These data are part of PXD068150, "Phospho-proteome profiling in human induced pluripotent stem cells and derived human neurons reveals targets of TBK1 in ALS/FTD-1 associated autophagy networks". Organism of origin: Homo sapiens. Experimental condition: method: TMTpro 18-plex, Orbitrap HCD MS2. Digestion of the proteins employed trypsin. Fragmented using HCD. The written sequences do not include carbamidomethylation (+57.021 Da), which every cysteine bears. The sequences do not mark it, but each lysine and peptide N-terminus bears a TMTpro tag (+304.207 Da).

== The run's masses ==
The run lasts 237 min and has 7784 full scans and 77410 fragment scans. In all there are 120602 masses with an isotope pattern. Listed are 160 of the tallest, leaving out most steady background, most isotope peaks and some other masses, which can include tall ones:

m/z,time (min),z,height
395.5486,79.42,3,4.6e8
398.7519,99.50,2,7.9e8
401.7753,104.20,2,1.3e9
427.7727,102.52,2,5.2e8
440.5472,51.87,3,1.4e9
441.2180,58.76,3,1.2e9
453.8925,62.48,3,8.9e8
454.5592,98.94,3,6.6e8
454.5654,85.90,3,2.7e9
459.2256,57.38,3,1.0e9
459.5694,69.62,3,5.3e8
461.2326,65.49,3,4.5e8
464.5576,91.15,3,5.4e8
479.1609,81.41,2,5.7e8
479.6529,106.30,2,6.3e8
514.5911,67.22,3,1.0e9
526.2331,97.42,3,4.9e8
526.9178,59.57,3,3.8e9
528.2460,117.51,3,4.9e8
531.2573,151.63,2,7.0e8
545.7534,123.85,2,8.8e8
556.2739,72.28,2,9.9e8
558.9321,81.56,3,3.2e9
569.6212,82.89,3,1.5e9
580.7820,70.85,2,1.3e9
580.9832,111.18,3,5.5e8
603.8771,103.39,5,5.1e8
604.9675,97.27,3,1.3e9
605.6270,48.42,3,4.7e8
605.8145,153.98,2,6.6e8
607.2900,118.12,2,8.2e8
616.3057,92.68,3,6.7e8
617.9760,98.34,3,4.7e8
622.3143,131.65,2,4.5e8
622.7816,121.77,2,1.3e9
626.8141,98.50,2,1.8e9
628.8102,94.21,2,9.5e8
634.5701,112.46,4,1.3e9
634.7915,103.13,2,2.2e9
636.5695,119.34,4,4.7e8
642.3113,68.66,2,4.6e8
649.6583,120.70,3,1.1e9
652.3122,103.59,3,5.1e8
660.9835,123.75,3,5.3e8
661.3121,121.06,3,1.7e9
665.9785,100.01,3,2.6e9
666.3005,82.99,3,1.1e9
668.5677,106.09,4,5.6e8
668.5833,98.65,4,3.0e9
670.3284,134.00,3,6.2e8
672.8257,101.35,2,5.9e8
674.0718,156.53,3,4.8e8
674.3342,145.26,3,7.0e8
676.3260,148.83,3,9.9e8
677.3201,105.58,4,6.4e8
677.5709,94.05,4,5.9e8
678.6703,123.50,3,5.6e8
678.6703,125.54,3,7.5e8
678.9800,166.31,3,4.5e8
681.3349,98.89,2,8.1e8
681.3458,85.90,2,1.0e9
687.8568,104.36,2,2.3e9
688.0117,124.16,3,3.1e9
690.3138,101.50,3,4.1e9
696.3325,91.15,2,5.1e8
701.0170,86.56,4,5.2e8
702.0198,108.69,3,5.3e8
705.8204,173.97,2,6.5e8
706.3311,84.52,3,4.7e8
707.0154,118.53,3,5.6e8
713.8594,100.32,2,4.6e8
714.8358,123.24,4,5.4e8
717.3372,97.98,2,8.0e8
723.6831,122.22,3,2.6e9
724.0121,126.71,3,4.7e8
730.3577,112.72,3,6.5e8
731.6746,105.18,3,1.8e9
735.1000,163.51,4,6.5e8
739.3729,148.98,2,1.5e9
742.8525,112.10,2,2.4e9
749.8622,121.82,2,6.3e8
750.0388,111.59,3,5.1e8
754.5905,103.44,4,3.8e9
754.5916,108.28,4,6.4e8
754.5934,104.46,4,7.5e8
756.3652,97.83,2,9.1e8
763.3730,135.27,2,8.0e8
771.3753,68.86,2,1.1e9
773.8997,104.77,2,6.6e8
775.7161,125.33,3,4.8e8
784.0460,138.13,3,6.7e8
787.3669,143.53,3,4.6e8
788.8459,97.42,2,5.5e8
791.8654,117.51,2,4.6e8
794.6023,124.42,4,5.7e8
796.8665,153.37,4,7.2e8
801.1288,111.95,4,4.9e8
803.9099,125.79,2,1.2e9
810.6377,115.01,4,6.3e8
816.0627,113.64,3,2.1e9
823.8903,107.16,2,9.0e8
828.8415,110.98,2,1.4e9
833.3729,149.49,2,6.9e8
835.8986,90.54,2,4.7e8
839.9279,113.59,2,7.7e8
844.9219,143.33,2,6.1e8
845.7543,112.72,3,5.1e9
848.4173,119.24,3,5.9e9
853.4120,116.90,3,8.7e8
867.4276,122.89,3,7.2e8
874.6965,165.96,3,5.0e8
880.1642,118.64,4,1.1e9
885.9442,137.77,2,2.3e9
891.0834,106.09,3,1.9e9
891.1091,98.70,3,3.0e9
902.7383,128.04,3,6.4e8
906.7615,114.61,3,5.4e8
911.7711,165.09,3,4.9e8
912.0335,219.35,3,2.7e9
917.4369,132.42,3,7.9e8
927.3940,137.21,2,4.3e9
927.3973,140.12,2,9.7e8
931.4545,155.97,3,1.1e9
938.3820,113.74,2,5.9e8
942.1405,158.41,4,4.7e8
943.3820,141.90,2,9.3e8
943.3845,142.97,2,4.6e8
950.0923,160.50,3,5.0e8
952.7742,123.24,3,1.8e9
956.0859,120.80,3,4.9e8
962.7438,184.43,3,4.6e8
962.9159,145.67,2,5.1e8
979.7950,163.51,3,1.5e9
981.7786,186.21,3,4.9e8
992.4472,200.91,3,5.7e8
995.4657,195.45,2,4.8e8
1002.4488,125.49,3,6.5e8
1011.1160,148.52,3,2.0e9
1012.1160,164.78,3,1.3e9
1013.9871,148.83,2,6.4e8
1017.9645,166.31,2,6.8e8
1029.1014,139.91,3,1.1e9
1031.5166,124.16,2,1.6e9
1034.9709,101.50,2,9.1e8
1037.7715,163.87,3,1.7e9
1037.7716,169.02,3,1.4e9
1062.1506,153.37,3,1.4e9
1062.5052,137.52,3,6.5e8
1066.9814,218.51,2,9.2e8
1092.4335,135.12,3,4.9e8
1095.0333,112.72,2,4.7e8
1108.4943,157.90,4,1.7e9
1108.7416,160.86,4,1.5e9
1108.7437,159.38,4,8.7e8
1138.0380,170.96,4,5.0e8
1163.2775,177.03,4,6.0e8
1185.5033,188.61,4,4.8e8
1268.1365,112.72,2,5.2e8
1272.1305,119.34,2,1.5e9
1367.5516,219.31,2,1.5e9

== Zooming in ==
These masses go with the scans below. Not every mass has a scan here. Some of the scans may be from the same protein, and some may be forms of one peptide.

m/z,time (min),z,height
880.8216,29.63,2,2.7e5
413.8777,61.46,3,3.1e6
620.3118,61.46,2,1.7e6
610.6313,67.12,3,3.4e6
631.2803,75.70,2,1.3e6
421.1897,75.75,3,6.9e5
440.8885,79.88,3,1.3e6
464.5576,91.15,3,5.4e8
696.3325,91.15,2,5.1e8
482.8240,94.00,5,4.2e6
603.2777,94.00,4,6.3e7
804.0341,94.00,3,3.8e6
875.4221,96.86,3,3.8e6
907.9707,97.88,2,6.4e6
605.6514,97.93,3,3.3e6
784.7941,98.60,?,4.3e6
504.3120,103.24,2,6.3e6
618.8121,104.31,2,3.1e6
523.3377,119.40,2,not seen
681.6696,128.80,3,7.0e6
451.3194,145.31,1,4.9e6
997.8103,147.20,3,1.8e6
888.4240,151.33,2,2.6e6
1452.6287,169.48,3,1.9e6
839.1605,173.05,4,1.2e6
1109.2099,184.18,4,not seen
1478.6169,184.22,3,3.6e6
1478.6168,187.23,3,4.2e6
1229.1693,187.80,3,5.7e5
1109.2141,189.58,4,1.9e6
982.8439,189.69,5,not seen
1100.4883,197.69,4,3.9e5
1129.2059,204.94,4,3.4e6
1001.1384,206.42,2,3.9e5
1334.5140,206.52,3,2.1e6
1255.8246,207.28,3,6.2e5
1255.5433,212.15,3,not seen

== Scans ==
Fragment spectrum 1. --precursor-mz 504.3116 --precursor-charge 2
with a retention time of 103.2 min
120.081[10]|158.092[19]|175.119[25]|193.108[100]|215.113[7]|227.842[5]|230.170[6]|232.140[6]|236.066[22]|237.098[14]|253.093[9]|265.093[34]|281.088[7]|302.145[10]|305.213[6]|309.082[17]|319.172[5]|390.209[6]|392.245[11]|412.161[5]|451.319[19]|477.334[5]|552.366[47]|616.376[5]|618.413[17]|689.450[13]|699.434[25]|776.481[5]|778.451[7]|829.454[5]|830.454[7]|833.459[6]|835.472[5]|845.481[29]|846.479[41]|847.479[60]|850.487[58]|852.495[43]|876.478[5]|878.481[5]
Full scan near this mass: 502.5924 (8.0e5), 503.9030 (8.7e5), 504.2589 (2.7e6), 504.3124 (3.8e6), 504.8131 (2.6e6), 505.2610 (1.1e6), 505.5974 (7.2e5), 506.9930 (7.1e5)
Fragment matches:
175.119: y1
232.140: y2
319.172: y3
390.209: y4
616.376: y6
392.245: b1
618.413: b3
689.450: b4
776.481: b5
158.092: y1-NH3
215.113: y2-NH3
302.145: y3-NH3
477.334: a2
305.213: intact tag
Interpretation: SLLASGR
Est. probability: 99%
Other possibilities: -

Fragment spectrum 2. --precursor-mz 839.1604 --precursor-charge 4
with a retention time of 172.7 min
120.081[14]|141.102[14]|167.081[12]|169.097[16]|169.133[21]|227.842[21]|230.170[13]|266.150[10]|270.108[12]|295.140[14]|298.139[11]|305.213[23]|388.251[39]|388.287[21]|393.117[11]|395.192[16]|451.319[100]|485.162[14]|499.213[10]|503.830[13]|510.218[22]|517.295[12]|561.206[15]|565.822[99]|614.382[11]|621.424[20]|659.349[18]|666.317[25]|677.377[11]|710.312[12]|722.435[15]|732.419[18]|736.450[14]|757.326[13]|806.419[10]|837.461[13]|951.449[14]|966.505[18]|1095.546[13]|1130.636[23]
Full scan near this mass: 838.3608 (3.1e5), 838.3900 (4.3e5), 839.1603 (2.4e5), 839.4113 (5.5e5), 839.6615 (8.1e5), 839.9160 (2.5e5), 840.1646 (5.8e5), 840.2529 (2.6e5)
Fragment matches:
451.319: y1
621.424: y3
736.450: y4
517.295: y7^2+
1130.636: y8
565.822: y8^2+
666.317: b3-H3PO4
951.449: b6-H3PO4
266.150: internal PAP
270.108: internal PGD
298.139: internal PAE
395.192: internal PPAE
499.213: internal PGDTQ
510.218: internal PPAED
305.213: intact tag
Interpretation: T(+79.97)PT(+79.97)PSTPGDTQPNTPAPVPPAEDGIK
Est. probability: 75%
Other possibilities: T(+79.97)PTPST(+79.97)PGDTQPNTPAPVPPAEDGIK (5%)
Positional isomers that this scan does not fully resolve.

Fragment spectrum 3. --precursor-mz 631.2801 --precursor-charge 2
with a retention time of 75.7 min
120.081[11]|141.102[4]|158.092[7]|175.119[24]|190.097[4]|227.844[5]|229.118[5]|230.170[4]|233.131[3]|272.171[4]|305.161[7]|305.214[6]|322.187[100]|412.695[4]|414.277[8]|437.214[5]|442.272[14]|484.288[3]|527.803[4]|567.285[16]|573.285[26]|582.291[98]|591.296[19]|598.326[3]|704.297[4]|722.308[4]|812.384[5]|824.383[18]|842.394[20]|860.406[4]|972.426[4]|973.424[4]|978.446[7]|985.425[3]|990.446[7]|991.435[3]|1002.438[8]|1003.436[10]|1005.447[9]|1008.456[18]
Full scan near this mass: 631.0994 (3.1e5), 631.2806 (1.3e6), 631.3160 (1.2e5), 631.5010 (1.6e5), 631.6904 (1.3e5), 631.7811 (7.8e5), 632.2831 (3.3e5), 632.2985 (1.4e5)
Fragment matches:
175.119: y1
322.187: y2
437.214: y3
442.272: b1
158.092: y1-NH3
305.161: y2-NH3
722.308: y6-H3PO4
598.326: b3-H3PO4
842.394: b5-H3PO4
414.277: a1
582.291: parent-H3PO4^2+
120.081: imm(F)
305.214: intact tag
Interpretation: HSS(+79.97)EDFR
Est. probability: 55%
Other possibilities: HS(+79.97)SEDFR (40%)
Positional isomers that this scan does not fully resolve.

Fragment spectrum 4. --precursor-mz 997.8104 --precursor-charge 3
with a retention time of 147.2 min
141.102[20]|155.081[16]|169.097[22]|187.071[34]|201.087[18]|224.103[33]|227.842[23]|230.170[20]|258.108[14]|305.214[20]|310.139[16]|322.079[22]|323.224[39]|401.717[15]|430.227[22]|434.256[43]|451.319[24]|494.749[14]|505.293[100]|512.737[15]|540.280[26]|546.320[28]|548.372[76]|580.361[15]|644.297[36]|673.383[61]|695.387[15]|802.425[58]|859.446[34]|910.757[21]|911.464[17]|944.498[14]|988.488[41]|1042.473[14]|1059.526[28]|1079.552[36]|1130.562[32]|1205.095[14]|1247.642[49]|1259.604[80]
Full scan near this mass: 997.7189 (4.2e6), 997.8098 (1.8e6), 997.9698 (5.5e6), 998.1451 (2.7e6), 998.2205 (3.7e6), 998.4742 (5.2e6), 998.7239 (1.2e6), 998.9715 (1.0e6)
Fragment matches:
451.319: y1
580.361: y2
695.387: y3
911.464: y5
1079.552: y7
540.280: y7^2+
1247.642: y9
644.297: b3
1042.473: b7
546.320: b3-H3PO4
944.498: b7-H3PO4
305.214: intact tag
Interpretation: ST(+79.97)APETAIECTQAPAPASEDEK
Est. probability: 45%
Other possibilities: S(+79.97)TAPETAIECTQAPAPASEDEK (40%)
Positional isomers that this scan does not fully resolve.

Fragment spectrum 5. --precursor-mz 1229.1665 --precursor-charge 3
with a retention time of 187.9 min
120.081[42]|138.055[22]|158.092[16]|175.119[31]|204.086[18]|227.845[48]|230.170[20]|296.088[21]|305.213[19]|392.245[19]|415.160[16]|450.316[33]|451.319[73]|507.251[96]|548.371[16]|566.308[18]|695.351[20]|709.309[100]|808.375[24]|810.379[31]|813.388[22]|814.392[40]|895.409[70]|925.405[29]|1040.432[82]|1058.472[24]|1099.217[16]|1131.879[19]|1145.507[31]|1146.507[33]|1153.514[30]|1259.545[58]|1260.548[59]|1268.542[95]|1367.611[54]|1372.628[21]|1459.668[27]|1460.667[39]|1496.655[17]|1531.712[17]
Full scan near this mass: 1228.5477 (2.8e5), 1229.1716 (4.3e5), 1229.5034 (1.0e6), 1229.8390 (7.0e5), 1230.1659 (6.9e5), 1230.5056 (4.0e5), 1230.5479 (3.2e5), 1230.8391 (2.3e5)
Fragment matches:
175.119: y1
507.251: y5
709.309: y7
808.375: y8
895.409: y9
1058.472: y10
1145.507: y11
1259.545: y12
1372.628: y13
1459.668: y14
392.245: b1
566.308: b3
695.351: b4
810.379: b5
925.405: b6
1040.432: b7
1153.514: b8
1268.542: b9
1367.611: b10
1496.655: b11
158.092: y1-NH3
120.081: imm(F)
305.213: intact tag
1146.507: y11 13C
1260.548: y12 13C
1460.667: y14 13C
Interpretation: SSSEDDDLDVES(+79.97)DFDDASINSYSVSDGSTSR
Est. probability: 80%
Other possibilities: SSSEDDDLDVESDFDDAS(+79.97)INSYSVSDGSTSR (15%)
Positional isomers that this scan does not fully resolve.

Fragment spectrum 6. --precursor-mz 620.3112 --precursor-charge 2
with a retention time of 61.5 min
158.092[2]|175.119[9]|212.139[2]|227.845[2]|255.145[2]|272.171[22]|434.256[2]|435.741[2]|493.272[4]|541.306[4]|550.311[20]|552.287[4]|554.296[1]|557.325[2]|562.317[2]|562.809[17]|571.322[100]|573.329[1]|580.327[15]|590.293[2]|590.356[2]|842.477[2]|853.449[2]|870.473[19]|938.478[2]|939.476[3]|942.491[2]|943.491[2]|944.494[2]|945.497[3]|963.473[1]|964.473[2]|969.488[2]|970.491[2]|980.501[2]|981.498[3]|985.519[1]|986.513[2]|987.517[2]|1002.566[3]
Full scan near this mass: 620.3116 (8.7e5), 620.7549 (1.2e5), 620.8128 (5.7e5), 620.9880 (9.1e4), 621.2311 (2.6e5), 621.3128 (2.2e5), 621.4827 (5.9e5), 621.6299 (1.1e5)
Fragment matches:
175.119: y1
272.171: y2
434.256: b1
590.356: b2
158.092: y1-NH3
255.145: y2-NH3
552.287: y6-H3PO4
573.329: b2-NH3
870.473: b6-H3PO4
435.741: b6-H3PO4^2+
571.322: parent-H3PO4^2+
Interpretation: ERPGGS(+79.97)PR
Est. probability: 98%
Other possibilities: -

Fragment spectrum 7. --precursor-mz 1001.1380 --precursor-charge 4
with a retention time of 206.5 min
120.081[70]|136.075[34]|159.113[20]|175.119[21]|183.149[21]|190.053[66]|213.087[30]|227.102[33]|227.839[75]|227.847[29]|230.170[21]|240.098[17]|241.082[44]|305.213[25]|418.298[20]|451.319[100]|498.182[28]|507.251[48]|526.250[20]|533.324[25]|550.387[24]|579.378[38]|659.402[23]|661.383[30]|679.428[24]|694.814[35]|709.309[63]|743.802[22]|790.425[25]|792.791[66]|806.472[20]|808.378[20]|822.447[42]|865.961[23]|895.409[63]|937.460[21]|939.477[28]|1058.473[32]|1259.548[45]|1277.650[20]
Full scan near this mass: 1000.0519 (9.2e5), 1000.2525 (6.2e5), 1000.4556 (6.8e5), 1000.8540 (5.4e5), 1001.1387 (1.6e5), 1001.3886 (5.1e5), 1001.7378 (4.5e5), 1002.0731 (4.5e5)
Fragment matches:
175.119: y1
507.251: y5
709.309: y7
808.378: y8
895.409: y9
1058.473: y10
1259.548: y12
792.791: b10^2+
743.802: b10-H3PO4^2+
120.081: imm(F)
136.075: imm(Y)
305.213: intact tag
Interpretation: RSS(+79.97)S(+79.97)EDDDLDVES(+79.97)DFDDASINSYSVSDGSTSR
Est. probability: 25%
Other possibilities: RS(+79.97)SS(+79.97)EDDDLDVES(+79.97)DFDDASINSYSVSDGSTSR (20%); RS(+79.97)S(+79.97)SEDDDLDVES(+79.97)DFDDASINSYSVSDGSTSR (20%); RS(+79.97)S(+79.97)SEDDDLDVESDFDDAS(+79.97)INSYSVSDGSTSR (15%)
Positional isomers that this scan does not fully resolve.

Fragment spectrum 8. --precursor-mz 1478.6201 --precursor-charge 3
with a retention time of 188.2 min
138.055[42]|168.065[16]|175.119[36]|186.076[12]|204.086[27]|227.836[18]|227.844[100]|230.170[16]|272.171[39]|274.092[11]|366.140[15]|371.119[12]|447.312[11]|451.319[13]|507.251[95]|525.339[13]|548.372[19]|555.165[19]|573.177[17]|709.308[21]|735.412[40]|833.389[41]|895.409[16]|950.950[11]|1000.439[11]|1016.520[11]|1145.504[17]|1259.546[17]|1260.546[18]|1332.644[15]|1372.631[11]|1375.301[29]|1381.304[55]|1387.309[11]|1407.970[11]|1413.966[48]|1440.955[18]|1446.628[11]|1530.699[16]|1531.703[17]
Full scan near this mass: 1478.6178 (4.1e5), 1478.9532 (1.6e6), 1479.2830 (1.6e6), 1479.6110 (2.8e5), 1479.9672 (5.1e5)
Fragment matches:
175.119: y1
507.251: y5
709.308: y7
895.409: y9
1145.504: y11
1259.546: y12
1372.631: y13
1530.699: y15
447.312: b2^2+
525.339: b4-H3PO4^2+
1260.546: y12 13C
1531.703: y15 13C
Interpretation: KRSS(+79.97)S(+79.97)EDDDLDVES(+79.97)DFDDASINSYSVSDGSTSR
Est. probability: 40%
Other possibilities: KRS(+79.97)SS(+79.97)EDDDLDVES(+79.97)DFDDASINSYSVSDGSTSR (15%)
Positional isomers that this scan does not fully resolve.

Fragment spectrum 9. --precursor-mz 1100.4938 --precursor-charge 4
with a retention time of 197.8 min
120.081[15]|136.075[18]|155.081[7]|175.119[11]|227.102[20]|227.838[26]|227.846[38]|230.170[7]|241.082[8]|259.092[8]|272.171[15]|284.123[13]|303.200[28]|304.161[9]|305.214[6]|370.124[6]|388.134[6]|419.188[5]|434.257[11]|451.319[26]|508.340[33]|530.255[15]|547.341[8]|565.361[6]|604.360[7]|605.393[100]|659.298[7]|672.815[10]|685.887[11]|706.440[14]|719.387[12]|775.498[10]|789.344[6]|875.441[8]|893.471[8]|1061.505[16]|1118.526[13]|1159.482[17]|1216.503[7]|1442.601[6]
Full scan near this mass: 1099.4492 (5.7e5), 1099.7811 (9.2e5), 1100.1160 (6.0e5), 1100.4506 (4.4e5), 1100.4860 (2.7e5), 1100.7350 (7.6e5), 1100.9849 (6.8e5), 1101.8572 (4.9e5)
Fragment matches:
451.319: y1
508.340: y2
605.393: y3
303.200: y3^2+
706.440: y4
434.257: b1
547.341: b2
604.360: b3
719.387: b4
1159.482: b8
1216.503: b9
1442.601: b11
875.441: b6-H3PO4
1061.505: b8-H3PO4
1118.526: b9-H3PO4
155.081: internal GP
227.102: internal PE
241.082: internal EE-H2O
259.092: internal EE
284.123: internal EGP
370.124: internal EEE-H2O
388.134: internal EEE
120.081: imm(F)
136.075: imm(Y)
305.214: intact tag
Interpretation: Q(+0.98)LGDS(+79.97)SGEGPEFVEEEEEVALRS(+79.97)DSEGSDYTPGK
Est. probability: 90%
Other possibilities: -

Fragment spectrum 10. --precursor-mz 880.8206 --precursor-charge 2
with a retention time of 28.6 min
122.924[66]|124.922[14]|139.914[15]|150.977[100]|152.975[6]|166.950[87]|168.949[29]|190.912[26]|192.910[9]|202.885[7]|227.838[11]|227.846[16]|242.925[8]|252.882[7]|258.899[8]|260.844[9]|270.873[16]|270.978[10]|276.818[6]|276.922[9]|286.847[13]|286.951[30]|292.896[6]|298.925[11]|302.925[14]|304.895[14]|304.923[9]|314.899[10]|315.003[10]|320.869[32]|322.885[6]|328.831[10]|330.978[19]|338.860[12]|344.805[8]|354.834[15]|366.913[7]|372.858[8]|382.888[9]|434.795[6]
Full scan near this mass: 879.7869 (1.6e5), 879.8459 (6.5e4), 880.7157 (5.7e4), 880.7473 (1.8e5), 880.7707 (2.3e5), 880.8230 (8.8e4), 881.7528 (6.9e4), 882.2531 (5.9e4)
Fragment matches: none made
Interpretation: no confident match

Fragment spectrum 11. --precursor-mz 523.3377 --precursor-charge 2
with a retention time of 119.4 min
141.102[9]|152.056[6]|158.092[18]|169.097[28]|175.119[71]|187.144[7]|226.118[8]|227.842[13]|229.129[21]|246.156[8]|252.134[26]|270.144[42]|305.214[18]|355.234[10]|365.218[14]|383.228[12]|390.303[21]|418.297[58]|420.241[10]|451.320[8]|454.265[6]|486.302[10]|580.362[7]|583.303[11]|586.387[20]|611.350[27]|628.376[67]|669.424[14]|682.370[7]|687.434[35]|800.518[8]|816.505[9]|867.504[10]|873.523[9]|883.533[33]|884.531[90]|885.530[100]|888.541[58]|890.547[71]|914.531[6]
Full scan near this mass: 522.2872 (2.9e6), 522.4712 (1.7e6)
Fragment matches:
175.119: y1
246.156: y2
628.376: y6
418.297: b1
586.387: b3
687.434: b4
800.518: b5
158.092: y1-NH3
229.129: y2-NH3
611.350: y6-NH3
669.424: b4-H2O
390.303: a1
252.134: internal PAT-H2O
270.144: internal PAT
383.228: internal PATI
454.265: internal PATIA
305.214: intact tag
Interpretation: LPATIAR
Est. probability: 99%
Other possibilities: -

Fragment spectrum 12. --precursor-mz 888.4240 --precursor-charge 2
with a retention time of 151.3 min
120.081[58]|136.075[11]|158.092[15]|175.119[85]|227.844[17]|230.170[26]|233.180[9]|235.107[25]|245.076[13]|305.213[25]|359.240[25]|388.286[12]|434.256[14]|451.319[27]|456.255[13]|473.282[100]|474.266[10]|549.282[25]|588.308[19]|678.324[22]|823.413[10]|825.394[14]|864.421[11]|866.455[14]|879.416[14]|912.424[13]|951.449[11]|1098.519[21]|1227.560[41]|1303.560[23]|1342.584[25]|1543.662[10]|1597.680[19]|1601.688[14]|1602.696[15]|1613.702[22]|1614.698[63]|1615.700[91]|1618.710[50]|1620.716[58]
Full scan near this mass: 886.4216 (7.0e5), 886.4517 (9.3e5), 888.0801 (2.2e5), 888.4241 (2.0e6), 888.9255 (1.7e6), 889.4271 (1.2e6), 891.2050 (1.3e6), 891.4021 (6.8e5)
Fragment matches:
175.119: y1
359.240: y3
473.282: y4
588.308: y5
864.421: y7
951.449: y8
1098.519: y9
1227.560: y10
1342.584: y11
434.256: b1
549.282: b2
678.324: b3
825.394: b4
912.424: b5
1303.560: b8
158.092: y1-NH3
456.255: y4-NH3
879.416: parent-H2O^2+
235.107: internal FS
245.076: internal N(+0.98)E
120.081: imm(F)
305.213: intact tag
Interpretation: EN(+0.98)EFSFEDNAIR
Est. probability: 99%
Other possibilities: -

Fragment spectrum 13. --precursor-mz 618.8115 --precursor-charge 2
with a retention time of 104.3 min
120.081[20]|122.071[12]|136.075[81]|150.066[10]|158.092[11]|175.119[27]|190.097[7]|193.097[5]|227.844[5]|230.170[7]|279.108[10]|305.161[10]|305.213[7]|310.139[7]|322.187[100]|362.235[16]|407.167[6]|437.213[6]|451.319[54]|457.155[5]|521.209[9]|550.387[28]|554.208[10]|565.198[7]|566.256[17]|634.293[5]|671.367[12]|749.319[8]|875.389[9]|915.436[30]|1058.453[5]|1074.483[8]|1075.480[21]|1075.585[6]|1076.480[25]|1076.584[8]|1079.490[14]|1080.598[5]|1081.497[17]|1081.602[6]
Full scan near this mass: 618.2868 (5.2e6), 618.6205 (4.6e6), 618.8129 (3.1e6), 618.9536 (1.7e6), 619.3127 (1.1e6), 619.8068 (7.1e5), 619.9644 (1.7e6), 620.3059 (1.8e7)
Fragment matches:
175.119: y1
322.187: y2
437.213: y3
566.256: y4
875.389: y7
362.235: b1
671.367: b4
915.436: b6
158.092: y1-NH3
305.161: y2-NH3
310.139: internal PPD
457.155: internal PDED
554.208: internal PPDED
120.081: imm(F)
305.213: intact tag
Interpretation: GPPDEDFR
Est. probability: 99%
Other possibilities: -

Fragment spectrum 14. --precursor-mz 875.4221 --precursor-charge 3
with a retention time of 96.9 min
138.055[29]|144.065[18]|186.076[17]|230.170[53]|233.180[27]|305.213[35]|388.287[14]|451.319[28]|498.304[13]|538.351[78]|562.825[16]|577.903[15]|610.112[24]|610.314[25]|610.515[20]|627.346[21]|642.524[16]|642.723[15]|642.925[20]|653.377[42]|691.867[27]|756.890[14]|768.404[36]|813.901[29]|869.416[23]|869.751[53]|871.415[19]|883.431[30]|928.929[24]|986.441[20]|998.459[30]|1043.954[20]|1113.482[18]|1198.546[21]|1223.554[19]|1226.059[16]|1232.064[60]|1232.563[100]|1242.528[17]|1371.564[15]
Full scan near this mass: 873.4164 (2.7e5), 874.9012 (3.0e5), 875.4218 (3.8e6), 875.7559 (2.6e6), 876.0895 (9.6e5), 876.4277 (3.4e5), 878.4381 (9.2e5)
Fragment matches:
451.319: y1
538.351: y2
653.377: y3
768.404: y4
883.431: y5
998.459: y6
1113.482: y7
1242.528: y8
1371.564: y9
498.304: b3^2+
562.825: b4^2+
627.346: b5^2+
691.867: b6^2+
813.901: b8^2+
871.415: b9^2+
928.929: b10^2+
986.441: b11^2+
1043.954: b12^2+
869.416: parent-H2O^3+
869.751: parent-NH3^3+
305.213: intact tag
Interpretation: KEEEEEEDDDDDSK
Est. probability: 99%
Other possibilities: -

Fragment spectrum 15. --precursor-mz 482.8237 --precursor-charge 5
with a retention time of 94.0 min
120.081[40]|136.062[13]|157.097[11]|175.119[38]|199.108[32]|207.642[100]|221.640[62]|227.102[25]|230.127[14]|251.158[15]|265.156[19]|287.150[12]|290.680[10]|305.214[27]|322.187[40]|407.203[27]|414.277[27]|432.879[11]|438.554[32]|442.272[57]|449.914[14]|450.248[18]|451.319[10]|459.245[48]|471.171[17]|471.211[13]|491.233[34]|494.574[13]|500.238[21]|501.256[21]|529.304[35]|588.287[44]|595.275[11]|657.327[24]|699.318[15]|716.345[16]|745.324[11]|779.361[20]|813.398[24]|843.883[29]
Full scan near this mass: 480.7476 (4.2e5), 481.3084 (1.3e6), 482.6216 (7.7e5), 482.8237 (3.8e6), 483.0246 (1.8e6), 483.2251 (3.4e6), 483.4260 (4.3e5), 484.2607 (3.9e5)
Fragment matches:
175.119: y1
322.187: y2
459.245: y3
230.127: y3^2+
588.287: y4
716.345: y5
813.398: y6
407.203: y6^2+
471.211: y10^3+
442.272: b1
221.640: b1^2+
529.304: b2
265.156: b2^2+
500.238: b6^2+
699.318: y5-NH3
657.327: y10-H3PO4^2+
779.361: y12-H3PO4^2+
843.883: y13-H3PO4^2+
491.233: b6-H2O^2+
414.277: a1
199.108: internal PE-CO
227.102: internal PE
471.171: internal PEED
120.081: imm(F)
305.214: intact tag
Interpretation: HSPEEDFRQS(+79.97)PQEHFR
Est. probability: 99%
Other possibilities: -

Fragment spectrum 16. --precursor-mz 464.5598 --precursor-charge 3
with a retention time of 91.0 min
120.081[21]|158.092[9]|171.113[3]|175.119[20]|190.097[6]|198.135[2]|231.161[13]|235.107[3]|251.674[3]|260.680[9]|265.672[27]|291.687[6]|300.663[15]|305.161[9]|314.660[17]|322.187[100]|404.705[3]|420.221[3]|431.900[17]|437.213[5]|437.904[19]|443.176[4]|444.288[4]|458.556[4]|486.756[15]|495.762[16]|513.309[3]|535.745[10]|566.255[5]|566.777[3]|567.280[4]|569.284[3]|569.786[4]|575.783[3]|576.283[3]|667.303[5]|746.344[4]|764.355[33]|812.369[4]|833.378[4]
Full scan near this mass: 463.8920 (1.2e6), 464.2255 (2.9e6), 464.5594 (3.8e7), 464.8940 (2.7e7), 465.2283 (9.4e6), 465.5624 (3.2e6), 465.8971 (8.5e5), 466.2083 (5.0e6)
Fragment matches:
175.119: y1
322.187: y2
437.213: y3
566.255: y4
667.303: y5
764.355: y6
231.161: b1^2+
314.660: b2^2+
535.745: b6^2+
158.092: y1-NH3
305.161: y2-NH3
746.344: y6-H2O
833.378: y7-H3PO4
265.672: b2-H3PO4^2+
404.705: b4-H2O^2+
486.756: b6-H3PO4^2+
431.900: parent-H3PO4^3+
458.556: parent-H2O^3+
443.176: internal PTED
120.081: imm(F)
Interpretation: RS(+79.97)PTEDFR
Est. probability: 99%
Other possibilities: -

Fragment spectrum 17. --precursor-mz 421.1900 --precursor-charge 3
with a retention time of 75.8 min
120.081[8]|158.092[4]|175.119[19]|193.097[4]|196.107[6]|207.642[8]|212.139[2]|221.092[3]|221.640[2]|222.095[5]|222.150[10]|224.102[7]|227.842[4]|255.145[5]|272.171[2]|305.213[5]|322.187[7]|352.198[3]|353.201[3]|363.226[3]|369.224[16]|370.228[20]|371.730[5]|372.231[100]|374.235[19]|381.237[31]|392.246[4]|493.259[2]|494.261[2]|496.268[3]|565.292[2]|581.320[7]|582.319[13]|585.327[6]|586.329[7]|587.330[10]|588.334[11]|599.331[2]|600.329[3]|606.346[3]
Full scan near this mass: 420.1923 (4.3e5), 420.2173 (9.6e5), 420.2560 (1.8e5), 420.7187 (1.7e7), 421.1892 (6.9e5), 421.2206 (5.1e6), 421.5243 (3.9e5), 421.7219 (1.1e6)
Fragment matches:
175.119: y1
322.187: y2
221.640: b1^2+
158.092: y1-NH3
120.081: imm(F)
305.213: intact tag
Interpretation: HS(+79.97)SEDFR
Est. probability: 55%
Other possibilities: HSS(+79.97)EDFR (35%)
Positional isomers that this scan does not fully resolve.

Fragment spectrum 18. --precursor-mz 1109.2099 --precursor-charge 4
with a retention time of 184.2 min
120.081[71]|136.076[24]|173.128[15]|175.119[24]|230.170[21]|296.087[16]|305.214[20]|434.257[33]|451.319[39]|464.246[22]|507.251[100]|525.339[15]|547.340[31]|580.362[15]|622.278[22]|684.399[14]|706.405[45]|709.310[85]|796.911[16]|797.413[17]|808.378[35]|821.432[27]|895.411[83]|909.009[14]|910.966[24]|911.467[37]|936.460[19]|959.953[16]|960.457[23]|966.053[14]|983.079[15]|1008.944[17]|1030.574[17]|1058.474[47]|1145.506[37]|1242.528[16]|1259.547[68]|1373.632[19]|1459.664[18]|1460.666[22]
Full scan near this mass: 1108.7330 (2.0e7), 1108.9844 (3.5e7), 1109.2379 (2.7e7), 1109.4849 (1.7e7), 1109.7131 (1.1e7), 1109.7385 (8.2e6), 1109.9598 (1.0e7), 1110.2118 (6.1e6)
Fragment matches:
175.119: y1
507.251: y5
622.278: y6
709.310: y7
808.378: y8
895.411: y9
1058.474: y10
1145.506: y11
1259.547: y12
1459.664: y14
1008.944: b11^2+
525.339: b4-H3PO4^2+
959.953: b11-H3PO4^2+
120.081: imm(F)
136.076: imm(Y)
305.214: intact tag
960.457: b11-H3PO4^2+ 13C
1460.666: y14 13C
Interpretation: KRSS(+79.97)S(+79.97)EDDDLDVES(+79.97)DFDDASINSYSVSDGSTSR
Est. probability: 45%
Other possibilities: KRS(+79.97)SS(+79.97)EDDDLDVES(+79.97)DFDDASINSYSVSDGSTSR (30%); KRS(+79.97)S(+79.97)SEDDDLDVES(+79.97)DFDDASINSYSVSDGSTSR (5%)
Positional isomers that this scan does not fully resolve.

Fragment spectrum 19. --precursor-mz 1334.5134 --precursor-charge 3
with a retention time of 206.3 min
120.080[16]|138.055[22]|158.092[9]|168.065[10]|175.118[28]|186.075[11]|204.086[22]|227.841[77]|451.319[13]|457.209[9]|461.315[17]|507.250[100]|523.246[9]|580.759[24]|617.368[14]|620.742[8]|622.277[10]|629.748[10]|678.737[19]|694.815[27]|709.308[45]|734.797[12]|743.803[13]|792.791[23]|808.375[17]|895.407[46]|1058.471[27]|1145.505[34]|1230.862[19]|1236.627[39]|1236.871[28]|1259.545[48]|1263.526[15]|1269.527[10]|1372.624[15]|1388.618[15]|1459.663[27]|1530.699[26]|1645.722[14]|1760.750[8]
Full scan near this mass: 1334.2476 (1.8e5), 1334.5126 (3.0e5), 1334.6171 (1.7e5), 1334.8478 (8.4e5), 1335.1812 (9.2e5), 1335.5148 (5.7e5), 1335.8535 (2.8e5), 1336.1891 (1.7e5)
Fragment matches:
175.118: y1
507.250: y5
622.277: y6
709.308: y7
808.375: y8
895.407: y9
1058.471: y10
1145.505: y11
1259.545: y12
1372.624: y13
1459.663: y14
1530.699: y15
1645.722: y16
1760.750: y17
461.315: b1
678.737: b8^2+
792.791: b10^2+
158.092: y1-NH3
617.368: b3-H3PO4
457.209: b5-H3PO4^2+
629.748: b8-H3PO4^2+
743.803: b10-H3PO4^2+
120.080: imm(F)
Interpretation: RSS(+79.97)S(+79.97)EDDDLDVES(+79.97)DFDDASINSYSVSDGSTSR
Est. probability: 60%
Other possibilities: RS(+79.97)SS(+79.97)EDDDLDVES(+79.97)DFDDASINSYSVSDGSTSR (30%); RS(+79.97)S(+79.97)SEDDDLDVES(+79.97)DFDDASINSYSVSDGSTSR (5%)
Positional isomers that this scan does not fully resolve.

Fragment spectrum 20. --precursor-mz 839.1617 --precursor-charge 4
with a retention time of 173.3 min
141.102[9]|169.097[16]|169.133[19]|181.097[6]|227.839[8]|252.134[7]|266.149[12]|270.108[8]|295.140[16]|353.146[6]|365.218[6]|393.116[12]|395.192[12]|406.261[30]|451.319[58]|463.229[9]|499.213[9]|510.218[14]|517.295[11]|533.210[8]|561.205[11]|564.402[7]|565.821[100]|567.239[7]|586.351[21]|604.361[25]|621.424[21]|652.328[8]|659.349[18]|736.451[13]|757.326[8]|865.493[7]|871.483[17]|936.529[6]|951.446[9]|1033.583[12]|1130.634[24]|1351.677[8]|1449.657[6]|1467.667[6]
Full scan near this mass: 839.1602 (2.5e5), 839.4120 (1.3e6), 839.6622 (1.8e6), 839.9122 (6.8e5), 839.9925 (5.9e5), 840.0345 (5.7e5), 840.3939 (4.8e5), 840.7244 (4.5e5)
Fragment matches:
451.319: y1
564.402: y2
621.424: y3
736.451: y4
865.493: y5
936.529: y6
1033.583: y7
517.295: y7^2+
1130.634: y8
565.821: y8^2+
406.261: b1
604.361: b3
1467.667: b11
586.351: b3-H2O
871.483: b6-H3PO4
951.446: b6-H2O
1449.657: b11-H2O
141.102: internal PA-CO
169.097: internal PA
266.149: internal PAP
270.108: internal PGD
365.218: internal PAPV
393.116: internal PNT(+79.97)
395.192: internal PPAE
499.213: internal PGDTQ
510.218: internal PPAED
561.205: internal PNT(+79.97)PA
567.239: internal PPAEDG
Interpretation: TPTPST(+79.97)PGDTQPNT(+79.97)PAPVPPAEDGIK
Est. probability: 40%
Other possibilities: TPTPS(+79.97)TPGDTQPNT(+79.97)PAPVPPAEDGIK (35%); TPTPST(+79.97)PGDT(+79.97)QPNTPAPVPPAEDGIK (5%); TPTPS(+79.97)TPGDT(+79.97)QPNTPAPVPPAEDGIK (5%)
Positional isomers that this scan does not fully resolve.

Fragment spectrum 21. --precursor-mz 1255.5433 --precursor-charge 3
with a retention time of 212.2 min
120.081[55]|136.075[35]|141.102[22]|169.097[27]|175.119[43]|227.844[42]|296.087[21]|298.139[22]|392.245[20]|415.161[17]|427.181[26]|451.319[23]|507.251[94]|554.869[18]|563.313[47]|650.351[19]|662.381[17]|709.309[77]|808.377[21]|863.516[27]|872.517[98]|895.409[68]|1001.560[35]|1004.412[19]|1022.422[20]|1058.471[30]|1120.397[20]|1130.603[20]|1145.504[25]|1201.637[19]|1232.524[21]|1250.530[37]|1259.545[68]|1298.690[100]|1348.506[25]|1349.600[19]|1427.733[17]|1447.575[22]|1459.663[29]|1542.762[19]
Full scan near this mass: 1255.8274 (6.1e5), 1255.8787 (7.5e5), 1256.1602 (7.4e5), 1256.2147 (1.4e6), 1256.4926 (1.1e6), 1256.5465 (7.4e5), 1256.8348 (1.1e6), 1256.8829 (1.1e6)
Fragment matches:
175.119: y1
507.251: y5
709.309: y7
808.377: y8
895.409: y9
1058.471: y10
1145.504: y11
1259.545: y12
1459.663: y14
1447.575: y27-NH3^2+
120.081: imm(F)
136.075: imm(Y)
Interpretation: RSSSEDDDLDVESDFDDASINSYSVSDGSTSR picked at isotope +3
Est. probability: 80%
Other possibilities: RSSSEDDDLDVESDFDDASIN(+0.98)SYSVSDGSTSR picked at isotope +2 (5%)
Either deamidation, or the instrument picked a heavier isotope.

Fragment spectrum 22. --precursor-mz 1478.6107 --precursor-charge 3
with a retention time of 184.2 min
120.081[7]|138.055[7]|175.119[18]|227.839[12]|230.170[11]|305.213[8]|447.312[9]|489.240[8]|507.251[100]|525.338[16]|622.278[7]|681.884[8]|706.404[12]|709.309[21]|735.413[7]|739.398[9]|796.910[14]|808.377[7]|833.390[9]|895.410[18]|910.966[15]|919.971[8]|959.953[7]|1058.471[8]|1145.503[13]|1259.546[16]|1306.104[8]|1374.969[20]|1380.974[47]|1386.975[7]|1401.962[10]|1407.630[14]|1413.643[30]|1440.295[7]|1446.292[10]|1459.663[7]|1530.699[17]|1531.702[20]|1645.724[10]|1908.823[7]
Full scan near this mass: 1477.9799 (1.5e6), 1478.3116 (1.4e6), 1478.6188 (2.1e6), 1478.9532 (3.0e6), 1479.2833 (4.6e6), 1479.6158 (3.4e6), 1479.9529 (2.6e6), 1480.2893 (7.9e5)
Fragment matches:
175.119: y1
507.251: y5
622.278: y6
709.309: y7
808.377: y8
895.410: y9
1058.471: y10
1145.503: y11
1259.546: y12
1459.663: y14
1530.699: y15
1645.724: y16
447.312: b2^2+
489.240: y5-H2O
525.338: b4-H3PO4^2+
959.953: b11-H3PO4^2+
120.081: imm(F)
305.213: intact tag
1531.702: y15 13C
Interpretation: KRSS(+79.97)S(+79.97)EDDDLDVES(+79.97)DFDDASINSYSVSDGSTSR
Est. probability: 60%
Other possibilities: KRS(+79.97)SS(+79.97)EDDDLDVES(+79.97)DFDDASINSYSVSDGSTSR (20%)
Positional isomers that this scan does not fully resolve.

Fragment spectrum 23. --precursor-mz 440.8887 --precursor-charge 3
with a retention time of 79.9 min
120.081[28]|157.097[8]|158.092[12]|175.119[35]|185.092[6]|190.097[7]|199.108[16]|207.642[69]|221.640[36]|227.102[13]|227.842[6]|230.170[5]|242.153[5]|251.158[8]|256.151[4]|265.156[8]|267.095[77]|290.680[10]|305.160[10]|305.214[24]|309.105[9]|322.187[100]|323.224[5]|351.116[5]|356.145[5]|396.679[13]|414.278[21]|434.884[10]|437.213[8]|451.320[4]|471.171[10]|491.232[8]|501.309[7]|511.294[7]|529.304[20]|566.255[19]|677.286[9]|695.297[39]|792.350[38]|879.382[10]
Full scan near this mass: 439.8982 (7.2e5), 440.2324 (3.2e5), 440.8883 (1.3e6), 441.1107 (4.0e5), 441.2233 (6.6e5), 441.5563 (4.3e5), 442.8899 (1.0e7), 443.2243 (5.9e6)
Compared with scan 15, this peptide measures about 1089.44 Da lighter. The peaks in common include scan 15's b1^2+, b2, b2^2+, y1 and y2.
Fragment matches:
175.119: y1
322.187: y2
437.213: y3
566.255: y4
695.297: y5
792.350: y6
396.679: y6^2+
879.382: y7
221.640: b1^2+
529.304: b2
265.156: b2^2+
158.092: y1-NH3
305.160: y2-NH3
677.286: y5-H2O
511.294: b2-H2O
256.151: b2-H2O^2+
491.232: b6-H2O^2+
414.278: a1
501.309: a2
434.884: parent-H2O^3+
157.097: internal SP-CO
185.092: internal SP
199.108: internal PE-CO
227.102: internal PE
356.145: internal PEE
471.171: internal PEED
120.081: imm(F)
305.214: intact tag
Interpretation: HSPEEDFR
Est. probability: 99%
Other possibilities: -

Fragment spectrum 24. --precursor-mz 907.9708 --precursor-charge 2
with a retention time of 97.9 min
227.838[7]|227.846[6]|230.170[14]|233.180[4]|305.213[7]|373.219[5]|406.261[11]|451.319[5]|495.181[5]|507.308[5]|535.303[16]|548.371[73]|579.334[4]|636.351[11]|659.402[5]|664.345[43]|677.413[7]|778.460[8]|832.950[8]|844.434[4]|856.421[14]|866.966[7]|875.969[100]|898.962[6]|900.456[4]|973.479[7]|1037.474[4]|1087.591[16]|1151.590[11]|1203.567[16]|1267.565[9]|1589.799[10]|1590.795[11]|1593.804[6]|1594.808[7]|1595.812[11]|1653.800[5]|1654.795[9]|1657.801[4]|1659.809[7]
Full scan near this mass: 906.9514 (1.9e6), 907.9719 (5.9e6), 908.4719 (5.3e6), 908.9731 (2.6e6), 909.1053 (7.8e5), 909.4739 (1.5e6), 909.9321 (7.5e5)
Fragment matches:
451.319: y1
548.371: y2
677.413: y3
778.460: y4
1151.590: y7
406.261: b1
535.303: b2
664.345: b3
1037.474: b6
1267.565: b8
659.402: y3-H2O
1087.591: y7-CH4SO
844.434: b5-CH4SO
973.479: b6-CH4SO
1203.567: b8-CH4SO
507.308: a2
636.351: a3
875.969: parent-CH4SO^2+
898.962: parent-H2O^2+
305.213: intact tag
Interpretation: TEEPM(+15.99)ETEPK
Est. probability: 99%
Other possibilities: -

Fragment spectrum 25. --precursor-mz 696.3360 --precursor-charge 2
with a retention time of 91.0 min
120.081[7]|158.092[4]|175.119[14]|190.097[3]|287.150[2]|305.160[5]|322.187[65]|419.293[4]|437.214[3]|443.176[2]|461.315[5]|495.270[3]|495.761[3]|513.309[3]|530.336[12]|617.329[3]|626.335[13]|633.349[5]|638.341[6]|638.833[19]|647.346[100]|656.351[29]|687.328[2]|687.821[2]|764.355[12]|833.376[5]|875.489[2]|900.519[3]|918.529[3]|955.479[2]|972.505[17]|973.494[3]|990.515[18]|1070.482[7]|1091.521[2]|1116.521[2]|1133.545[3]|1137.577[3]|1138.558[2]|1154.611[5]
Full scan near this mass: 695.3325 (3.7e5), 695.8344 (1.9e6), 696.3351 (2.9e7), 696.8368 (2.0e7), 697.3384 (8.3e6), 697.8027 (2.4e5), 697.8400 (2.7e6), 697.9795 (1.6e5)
Same neutral mass as scan 16, at another charge and at about the same time. Recurring here: scan 16's y1, y2, y3 and y6.
Fragment matches:
175.119: y1
322.187: y2
437.214: y3
764.355: y6
461.315: b1
1070.482: b6
158.092: y1-NH3
305.160: y2-NH3
833.376: y7-H3PO4
530.336: b2-H3PO4
972.505: b6-H3PO4
647.346: parent-H3PO4^2+
687.328: parent-H2O^2+
687.821: parent-NH3^2+
443.176: internal PTED
120.081: imm(F)
Interpretation: RS(+79.97)PTEDFR
Est. probability: 99%
Other possibilities: -

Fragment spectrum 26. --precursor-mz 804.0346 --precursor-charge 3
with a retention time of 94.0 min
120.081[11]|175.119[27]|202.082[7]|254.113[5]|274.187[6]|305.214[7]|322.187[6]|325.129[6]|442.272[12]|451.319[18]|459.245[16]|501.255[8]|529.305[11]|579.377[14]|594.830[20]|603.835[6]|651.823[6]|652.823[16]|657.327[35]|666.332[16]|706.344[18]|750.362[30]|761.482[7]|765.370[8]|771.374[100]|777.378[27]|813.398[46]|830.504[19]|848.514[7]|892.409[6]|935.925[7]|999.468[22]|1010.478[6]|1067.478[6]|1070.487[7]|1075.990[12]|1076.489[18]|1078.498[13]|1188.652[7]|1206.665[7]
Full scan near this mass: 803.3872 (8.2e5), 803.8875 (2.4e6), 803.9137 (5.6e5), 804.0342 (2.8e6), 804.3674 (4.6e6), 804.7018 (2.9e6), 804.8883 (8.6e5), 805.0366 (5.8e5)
The same neutral mass as scan 15, at another charge and at about the same time. Shared peaks include scan 15's b1, b2, y1, y2, y3 and y6.
Fragment matches:
175.119: y1
322.187: y2
459.245: y3
813.398: y6
442.272: b1
529.305: b2
999.468: b6
651.823: b8^2+
1010.478: y8-H3PO4
657.327: y10-H3PO4^2+
892.409: y14-H3PO4^2+
935.925: y15-H3PO4^2+
750.362: b10-H3PO4^2+
771.374: parent-H3PO4^3+
120.081: imm(F)
305.214: intact tag
Interpretation: HSPEEDFRQS(+79.97)PQEHFR
Est. probability: 99%
Other possibilities: -

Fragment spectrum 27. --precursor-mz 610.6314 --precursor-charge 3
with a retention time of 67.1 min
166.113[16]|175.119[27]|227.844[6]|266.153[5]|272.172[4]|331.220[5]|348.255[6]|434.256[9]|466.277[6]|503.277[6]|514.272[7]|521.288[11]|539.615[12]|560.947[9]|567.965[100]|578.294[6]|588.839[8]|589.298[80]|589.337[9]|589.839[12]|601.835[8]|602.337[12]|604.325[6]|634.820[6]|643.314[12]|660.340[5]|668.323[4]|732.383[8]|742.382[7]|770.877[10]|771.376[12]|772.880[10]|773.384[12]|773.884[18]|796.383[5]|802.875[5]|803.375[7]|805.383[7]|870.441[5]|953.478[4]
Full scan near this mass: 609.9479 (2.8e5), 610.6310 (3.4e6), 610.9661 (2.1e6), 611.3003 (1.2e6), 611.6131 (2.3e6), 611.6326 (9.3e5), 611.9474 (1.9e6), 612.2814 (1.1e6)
Fragment matches:
175.119: y1
331.220: y2
166.113: y2^2+
266.153: y4^2+
660.340: y5
434.256: b1
521.288: b2
668.323: b3
796.383: b4
514.272: y4-NH3
643.314: y5-NH3
742.382: y6-NH3
870.441: y7-NH3
503.277: b2-H2O
604.325: b3-CH4SO
732.383: b4-CH4SO
589.298: parent-CH4SO^3+
Interpretation: ESM(+15.99)QM(+15.99)QVEAERR
Est. probability: 99%
Other possibilities: -

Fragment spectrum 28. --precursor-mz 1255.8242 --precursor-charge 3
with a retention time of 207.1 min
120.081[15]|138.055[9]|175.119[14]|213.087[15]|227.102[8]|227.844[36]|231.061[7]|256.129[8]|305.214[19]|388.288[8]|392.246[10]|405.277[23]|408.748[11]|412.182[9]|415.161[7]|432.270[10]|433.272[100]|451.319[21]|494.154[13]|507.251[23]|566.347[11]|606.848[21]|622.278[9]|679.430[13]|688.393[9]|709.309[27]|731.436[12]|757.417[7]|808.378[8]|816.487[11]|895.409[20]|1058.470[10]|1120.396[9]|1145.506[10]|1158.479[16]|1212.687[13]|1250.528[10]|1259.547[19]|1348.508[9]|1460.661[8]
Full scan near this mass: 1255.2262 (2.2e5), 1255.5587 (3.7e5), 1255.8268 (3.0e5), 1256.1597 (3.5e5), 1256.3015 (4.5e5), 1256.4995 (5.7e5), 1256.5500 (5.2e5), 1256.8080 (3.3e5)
Fragment matches:
175.119: y1
507.251: y5
622.278: y6
709.309: y7
808.378: y8
895.409: y9
1058.470: y10
1145.506: y11
1259.547: y12
392.246: b1
1120.396: b7
1348.508: b9
1250.528: b9-H3PO4
120.081: imm(F)
305.214: intact tag
Interpretation: SS(+79.97)SEDDDLDVES(+79.97)DFDDASINSYSVSDGSTSR
Est. probability: 25%
Other possibilities: SS(+79.97)SEDDDLDVESDFDDAS(+79.97)INSYSVSDGSTSR (25%); SSS(+79.97)EDDDLDVES(+79.97)DFDDASINSYSVSDGSTSR (20%); SSS(+79.97)EDDDLDVESDFDDAS(+79.97)INSYSVSDGSTSR (20%)
Positional isomers that this scan does not fully resolve.

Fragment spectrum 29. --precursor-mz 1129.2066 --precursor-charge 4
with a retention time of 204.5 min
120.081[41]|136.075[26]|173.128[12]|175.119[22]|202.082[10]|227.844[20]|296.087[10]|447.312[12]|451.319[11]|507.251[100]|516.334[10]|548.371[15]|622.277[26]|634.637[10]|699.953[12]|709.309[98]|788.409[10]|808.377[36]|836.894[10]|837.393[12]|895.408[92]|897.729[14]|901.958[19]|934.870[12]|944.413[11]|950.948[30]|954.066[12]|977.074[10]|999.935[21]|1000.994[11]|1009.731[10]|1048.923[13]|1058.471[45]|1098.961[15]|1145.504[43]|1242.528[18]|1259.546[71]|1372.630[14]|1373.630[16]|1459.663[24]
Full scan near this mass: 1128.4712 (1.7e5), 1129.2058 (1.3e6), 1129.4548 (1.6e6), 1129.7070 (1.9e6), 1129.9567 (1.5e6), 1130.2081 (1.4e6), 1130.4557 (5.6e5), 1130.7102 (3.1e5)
Fragment matches:
175.119: y1
507.251: y5
622.277: y6
709.309: y7
808.377: y8
895.408: y9
1058.471: y10
1145.504: y11
1259.546: y12
1372.630: y13
1459.663: y14
447.312: b2^2+
934.870: b9^2+
1048.923: b11^2+
1242.528: y12-NH3
999.935: b11-H3PO4^2+
202.082: internal NS
120.081: imm(F)
136.075: imm(Y)
1373.630: y13 13C
Interpretation: KRS(+79.97)S(+79.97)S(+79.97)EDDDLDVES(+79.97)DFDDASINSYSVSDGSTSR
Est. probability: 80%
Other possibilities: -

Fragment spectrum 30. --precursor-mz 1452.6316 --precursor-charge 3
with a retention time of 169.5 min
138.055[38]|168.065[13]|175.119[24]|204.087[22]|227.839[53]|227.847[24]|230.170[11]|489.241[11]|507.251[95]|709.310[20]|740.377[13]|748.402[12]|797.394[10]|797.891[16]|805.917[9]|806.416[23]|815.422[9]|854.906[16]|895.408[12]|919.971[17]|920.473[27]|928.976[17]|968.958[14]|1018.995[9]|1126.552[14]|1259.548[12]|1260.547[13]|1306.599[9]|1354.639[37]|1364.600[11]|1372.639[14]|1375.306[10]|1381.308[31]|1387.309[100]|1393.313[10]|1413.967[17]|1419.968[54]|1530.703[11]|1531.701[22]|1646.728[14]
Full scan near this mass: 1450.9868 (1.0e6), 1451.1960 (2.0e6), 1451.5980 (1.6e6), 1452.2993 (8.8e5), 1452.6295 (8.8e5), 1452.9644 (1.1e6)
Fragment matches:
175.119: y1
507.251: y5
709.310: y7
895.408: y9
1259.548: y12
1372.639: y13
1530.703: y15
797.394: b8^2+
854.906: b9^2+
968.958: b11^2+
489.241: y5-H2O
748.402: b8-H3PO4^2+
805.917: b9-H3PO4^2+
919.971: b11-H3PO4^2+
797.891: b8^2+ 13C
806.416: b9-H3PO4^2+ 13C
920.473: b11-H3PO4^2+ 13C
1260.547: y12 13C
1531.701: y15 13C
Interpretation: KRS(+79.97)SSEDDDLDVES(+79.97)DFDDASINSYSVSDGSTSR picked at isotope +2
Est. probability: 30%
Other possibilities: KRSSS(+79.97)EDDDLDVES(+79.97)DFDDASINSYSVSDGSTSR picked at isotope +2 (30%); KRSS(+79.97)SEDDDLDVES(+79.97)DFDDASINSYSVSDGSTSR picked at isotope +2 (25%)
Positional isomers that this scan does not fully resolve.

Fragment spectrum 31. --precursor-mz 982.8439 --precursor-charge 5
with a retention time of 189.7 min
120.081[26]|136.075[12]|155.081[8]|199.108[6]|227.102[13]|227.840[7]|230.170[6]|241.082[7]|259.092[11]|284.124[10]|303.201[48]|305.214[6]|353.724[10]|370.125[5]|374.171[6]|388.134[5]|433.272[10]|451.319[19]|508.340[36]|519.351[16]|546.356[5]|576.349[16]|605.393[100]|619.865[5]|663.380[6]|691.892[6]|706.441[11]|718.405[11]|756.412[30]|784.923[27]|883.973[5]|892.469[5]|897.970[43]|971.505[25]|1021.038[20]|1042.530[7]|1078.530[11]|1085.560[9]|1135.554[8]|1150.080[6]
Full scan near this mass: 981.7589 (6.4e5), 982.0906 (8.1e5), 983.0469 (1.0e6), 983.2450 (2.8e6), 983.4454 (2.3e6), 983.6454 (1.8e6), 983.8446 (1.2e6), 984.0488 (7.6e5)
Fragment matches:
451.319: y1
519.351: y4^2+
433.272: b1
546.356: b2
718.405: b4
892.469: b6
1078.530: b8
1135.554: b9
120.081: imm(F)
136.075: imm(Y)
305.214: intact tag
Interpretation: QLGDSSGEGPEFVEEEEEVALRSDS(+79.97)EGS(+79.97)DYT(+79.97)PGKK
Est. probability: 10%
Other possibilities: QLGDSSGEGPEFVEEEEEVALRS(+79.97)DS(+79.97)EGS(+79.97)DYTPGKK (10%); QLGDSSGEGPEFVEEEEEVALRS(+79.97)DS(+79.97)EGSDYT(+79.97)PGKK (10%); QLGDSSGEGPEFVEEEEEVALRS(+79.97)DSEGS(+79.97)DYT(+79.97)PGKK (10%)
Positional isomers that this scan does not fully resolve.

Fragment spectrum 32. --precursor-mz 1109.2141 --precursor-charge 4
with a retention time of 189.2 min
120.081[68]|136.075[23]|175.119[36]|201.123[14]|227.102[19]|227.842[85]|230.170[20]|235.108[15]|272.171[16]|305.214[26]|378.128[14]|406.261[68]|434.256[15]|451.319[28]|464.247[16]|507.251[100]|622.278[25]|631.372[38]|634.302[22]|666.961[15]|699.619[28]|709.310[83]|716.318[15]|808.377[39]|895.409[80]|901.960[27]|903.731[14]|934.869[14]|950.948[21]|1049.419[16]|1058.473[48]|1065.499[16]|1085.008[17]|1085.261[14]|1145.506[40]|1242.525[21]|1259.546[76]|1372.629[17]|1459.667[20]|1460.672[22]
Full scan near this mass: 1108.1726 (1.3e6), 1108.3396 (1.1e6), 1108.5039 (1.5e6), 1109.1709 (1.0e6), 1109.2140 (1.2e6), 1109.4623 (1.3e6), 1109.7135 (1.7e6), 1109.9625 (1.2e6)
Fragment matches:
175.119: y1
507.251: y5
622.278: y6
709.310: y7
808.377: y8
895.409: y9
1058.473: y10
1145.506: y11
1259.546: y12
1372.629: y13
1459.667: y14
934.869: b9^2+
699.619: b11^3+
201.123: internal SI
378.128: internal DFD
120.081: imm(F)
136.075: imm(Y)
305.214: intact tag
1460.672: y14 13C
Interpretation: KRS(+79.97)S(+79.97)S(+79.97)EDDDLDVESDFDDASINSYSVSDGSTSR
Est. probability: 60%
Other possibilities: -

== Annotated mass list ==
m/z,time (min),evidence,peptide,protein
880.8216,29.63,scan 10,not assigned,-
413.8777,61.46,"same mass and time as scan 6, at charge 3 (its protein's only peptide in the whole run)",ERPGGS(+79.97)PR,ZNF696 (rests on one peptide)
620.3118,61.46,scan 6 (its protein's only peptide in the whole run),ERPGGS(+79.97)PR,ZNF696 (rests on one peptide)
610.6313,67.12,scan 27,ESM(+15.99)QM(+15.99)QVEAERR,STOML2
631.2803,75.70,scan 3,HSS(+79.97)EDFR (site uncertain),RBM12B
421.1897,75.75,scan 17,HS(+79.97)SEDFR (site uncertain),RBM12B
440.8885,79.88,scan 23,HSPEEDFR,RBM12B
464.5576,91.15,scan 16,RS(+79.97)PTEDFR,RBM12B
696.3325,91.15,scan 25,RS(+79.97)PTEDFR,RBM12B
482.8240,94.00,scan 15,HSPEEDFRQS(+79.97)PQEHFR,RBM12B
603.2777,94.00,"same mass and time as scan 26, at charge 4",HSPEEDFRQS(+79.97)PQEHFR,RBM12B
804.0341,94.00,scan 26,HSPEEDFRQS(+79.97)PQEHFR,RBM12B
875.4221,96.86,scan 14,KEEEEEEDDDDDSK,CHD4
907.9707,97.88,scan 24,TEEPM(+15.99)ETEPK,CHD4
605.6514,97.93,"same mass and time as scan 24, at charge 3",TEEPM(+15.99)ETEPK,CHD4
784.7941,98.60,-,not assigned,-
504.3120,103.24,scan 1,SLLASGR,STOML2 (or a close relative)
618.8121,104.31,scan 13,GPPDEDFR,RBM12B
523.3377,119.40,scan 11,LPATIAR,CHD4
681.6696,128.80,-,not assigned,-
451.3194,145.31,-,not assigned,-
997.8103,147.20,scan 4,ST(+79.97)APETAIECTQAPAPASEDEK (site uncertain),CHD4
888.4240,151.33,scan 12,EN(+0.98)EFSFEDNAIR,CHD4 (or a close relative)
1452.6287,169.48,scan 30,KRS(+79.97)SSEDDDLDVES(+79.97)DFDDASINSYSVSDGSTSR picked at isotope +2 (only a guess),"CHD4, if the peptide is right"
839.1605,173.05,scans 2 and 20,T(+79.97)PT(+79.97)PSTPGDTQPNTPAPVPPAEDGIK (site uncertain),CHD4
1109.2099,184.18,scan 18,KRSS(+79.97)S(+79.97)EDDDLDVES(+79.97)DFDDASINSYSVSDGSTSR (only a guess),"CHD4, if the peptide is right"
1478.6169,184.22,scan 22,KRSS(+79.97)S(+79.97)EDDDLDVES(+79.97)DFDDASINSYSVSDGSTSR (uncertain),"CHD4, if the peptide is right"
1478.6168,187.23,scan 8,KRSS(+79.97)S(+79.97)EDDDLDVES(+79.97)DFDDASINSYSVSDGSTSR (only a guess),"CHD4, if the peptide is right"
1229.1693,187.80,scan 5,SSSEDDDLDVES(+79.97)DFDDASINSYSVSDGSTSR (site uncertain),CHD4
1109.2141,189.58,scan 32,KRS(+79.97)S(+79.97)S(+79.97)EDDDLDVESDFDDASINSYSVSDGSTSR (uncertain),"CHD4, if the peptide is right"
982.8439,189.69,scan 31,QLGDSSGEGPEFVEEEEEVALRSDS(+79.97)EGS(+79.97)DYT(+79.97)PGKK (only a guess),"CHD4, if the peptide is right"
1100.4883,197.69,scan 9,Q(+0.98)LGDS(+79.97)SGEGPEFVEEEEEVALRS(+79.97)DSEGSDYTPGK,CHD4
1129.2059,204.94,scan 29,KRS(+79.97)S(+79.97)S(+79.97)EDDDLDVES(+79.97)DFDDASINSYSVSDGSTSR (uncertain),"CHD4, if the peptide is right"
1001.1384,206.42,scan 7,RSS(+79.97)S(+79.97)EDDDLDVES(+79.97)DFDDASINSYSVSDGSTSR (site uncertain),CHD4
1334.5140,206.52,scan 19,RSS(+79.97)S(+79.97)EDDDLDVES(+79.97)DFDDASINSYSVSDGSTSR (site uncertain),CHD4
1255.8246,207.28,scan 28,SS(+79.97)SEDDDLDVES(+79.97)DFDDASINSYSVSDGSTSR (site uncertain),CHD4
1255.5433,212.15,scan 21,RSSSEDDDLDVESDFDDASINSYSVSDGSTSR picked at isotope +3 (uncertain),CHD4

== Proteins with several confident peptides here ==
- Scans 1 and 27: 2 peptides of Stomatin-like protein 2, mitochondrial (STOML2, Q9UJZ1). These scans cover residues 17-23 and 188-199 of its 356 residues. 1 of the peptides could also come from a close relative.
- Scans 2, 4, 5, 7, 9, 11, 12, 14, 19, 20, 21, 24 and 28: 9 peptides of Chromodomain-helicase-DNA-binding protein 4 (CHD4, Q14839). These scans cover residues 81-114, 133-146, 307-338, 818-829, 1540-1565, 1585-1606, 1627-1636 and 1871-1877 of its 1912 residues. 1 of the peptides could also come from a close relative. Scans 8, 18, 22, 29, 30, 31 and 32 may belong here too.
- Scans 3, 13, 15, 16, 17, 23, 25 and 26: 5 peptides of RNA-binding protein 12B (RBM12B, Q8IXT5). These scans cover residues 560-566, 637-644, 709-724 and 813-820 of its 1001 residues.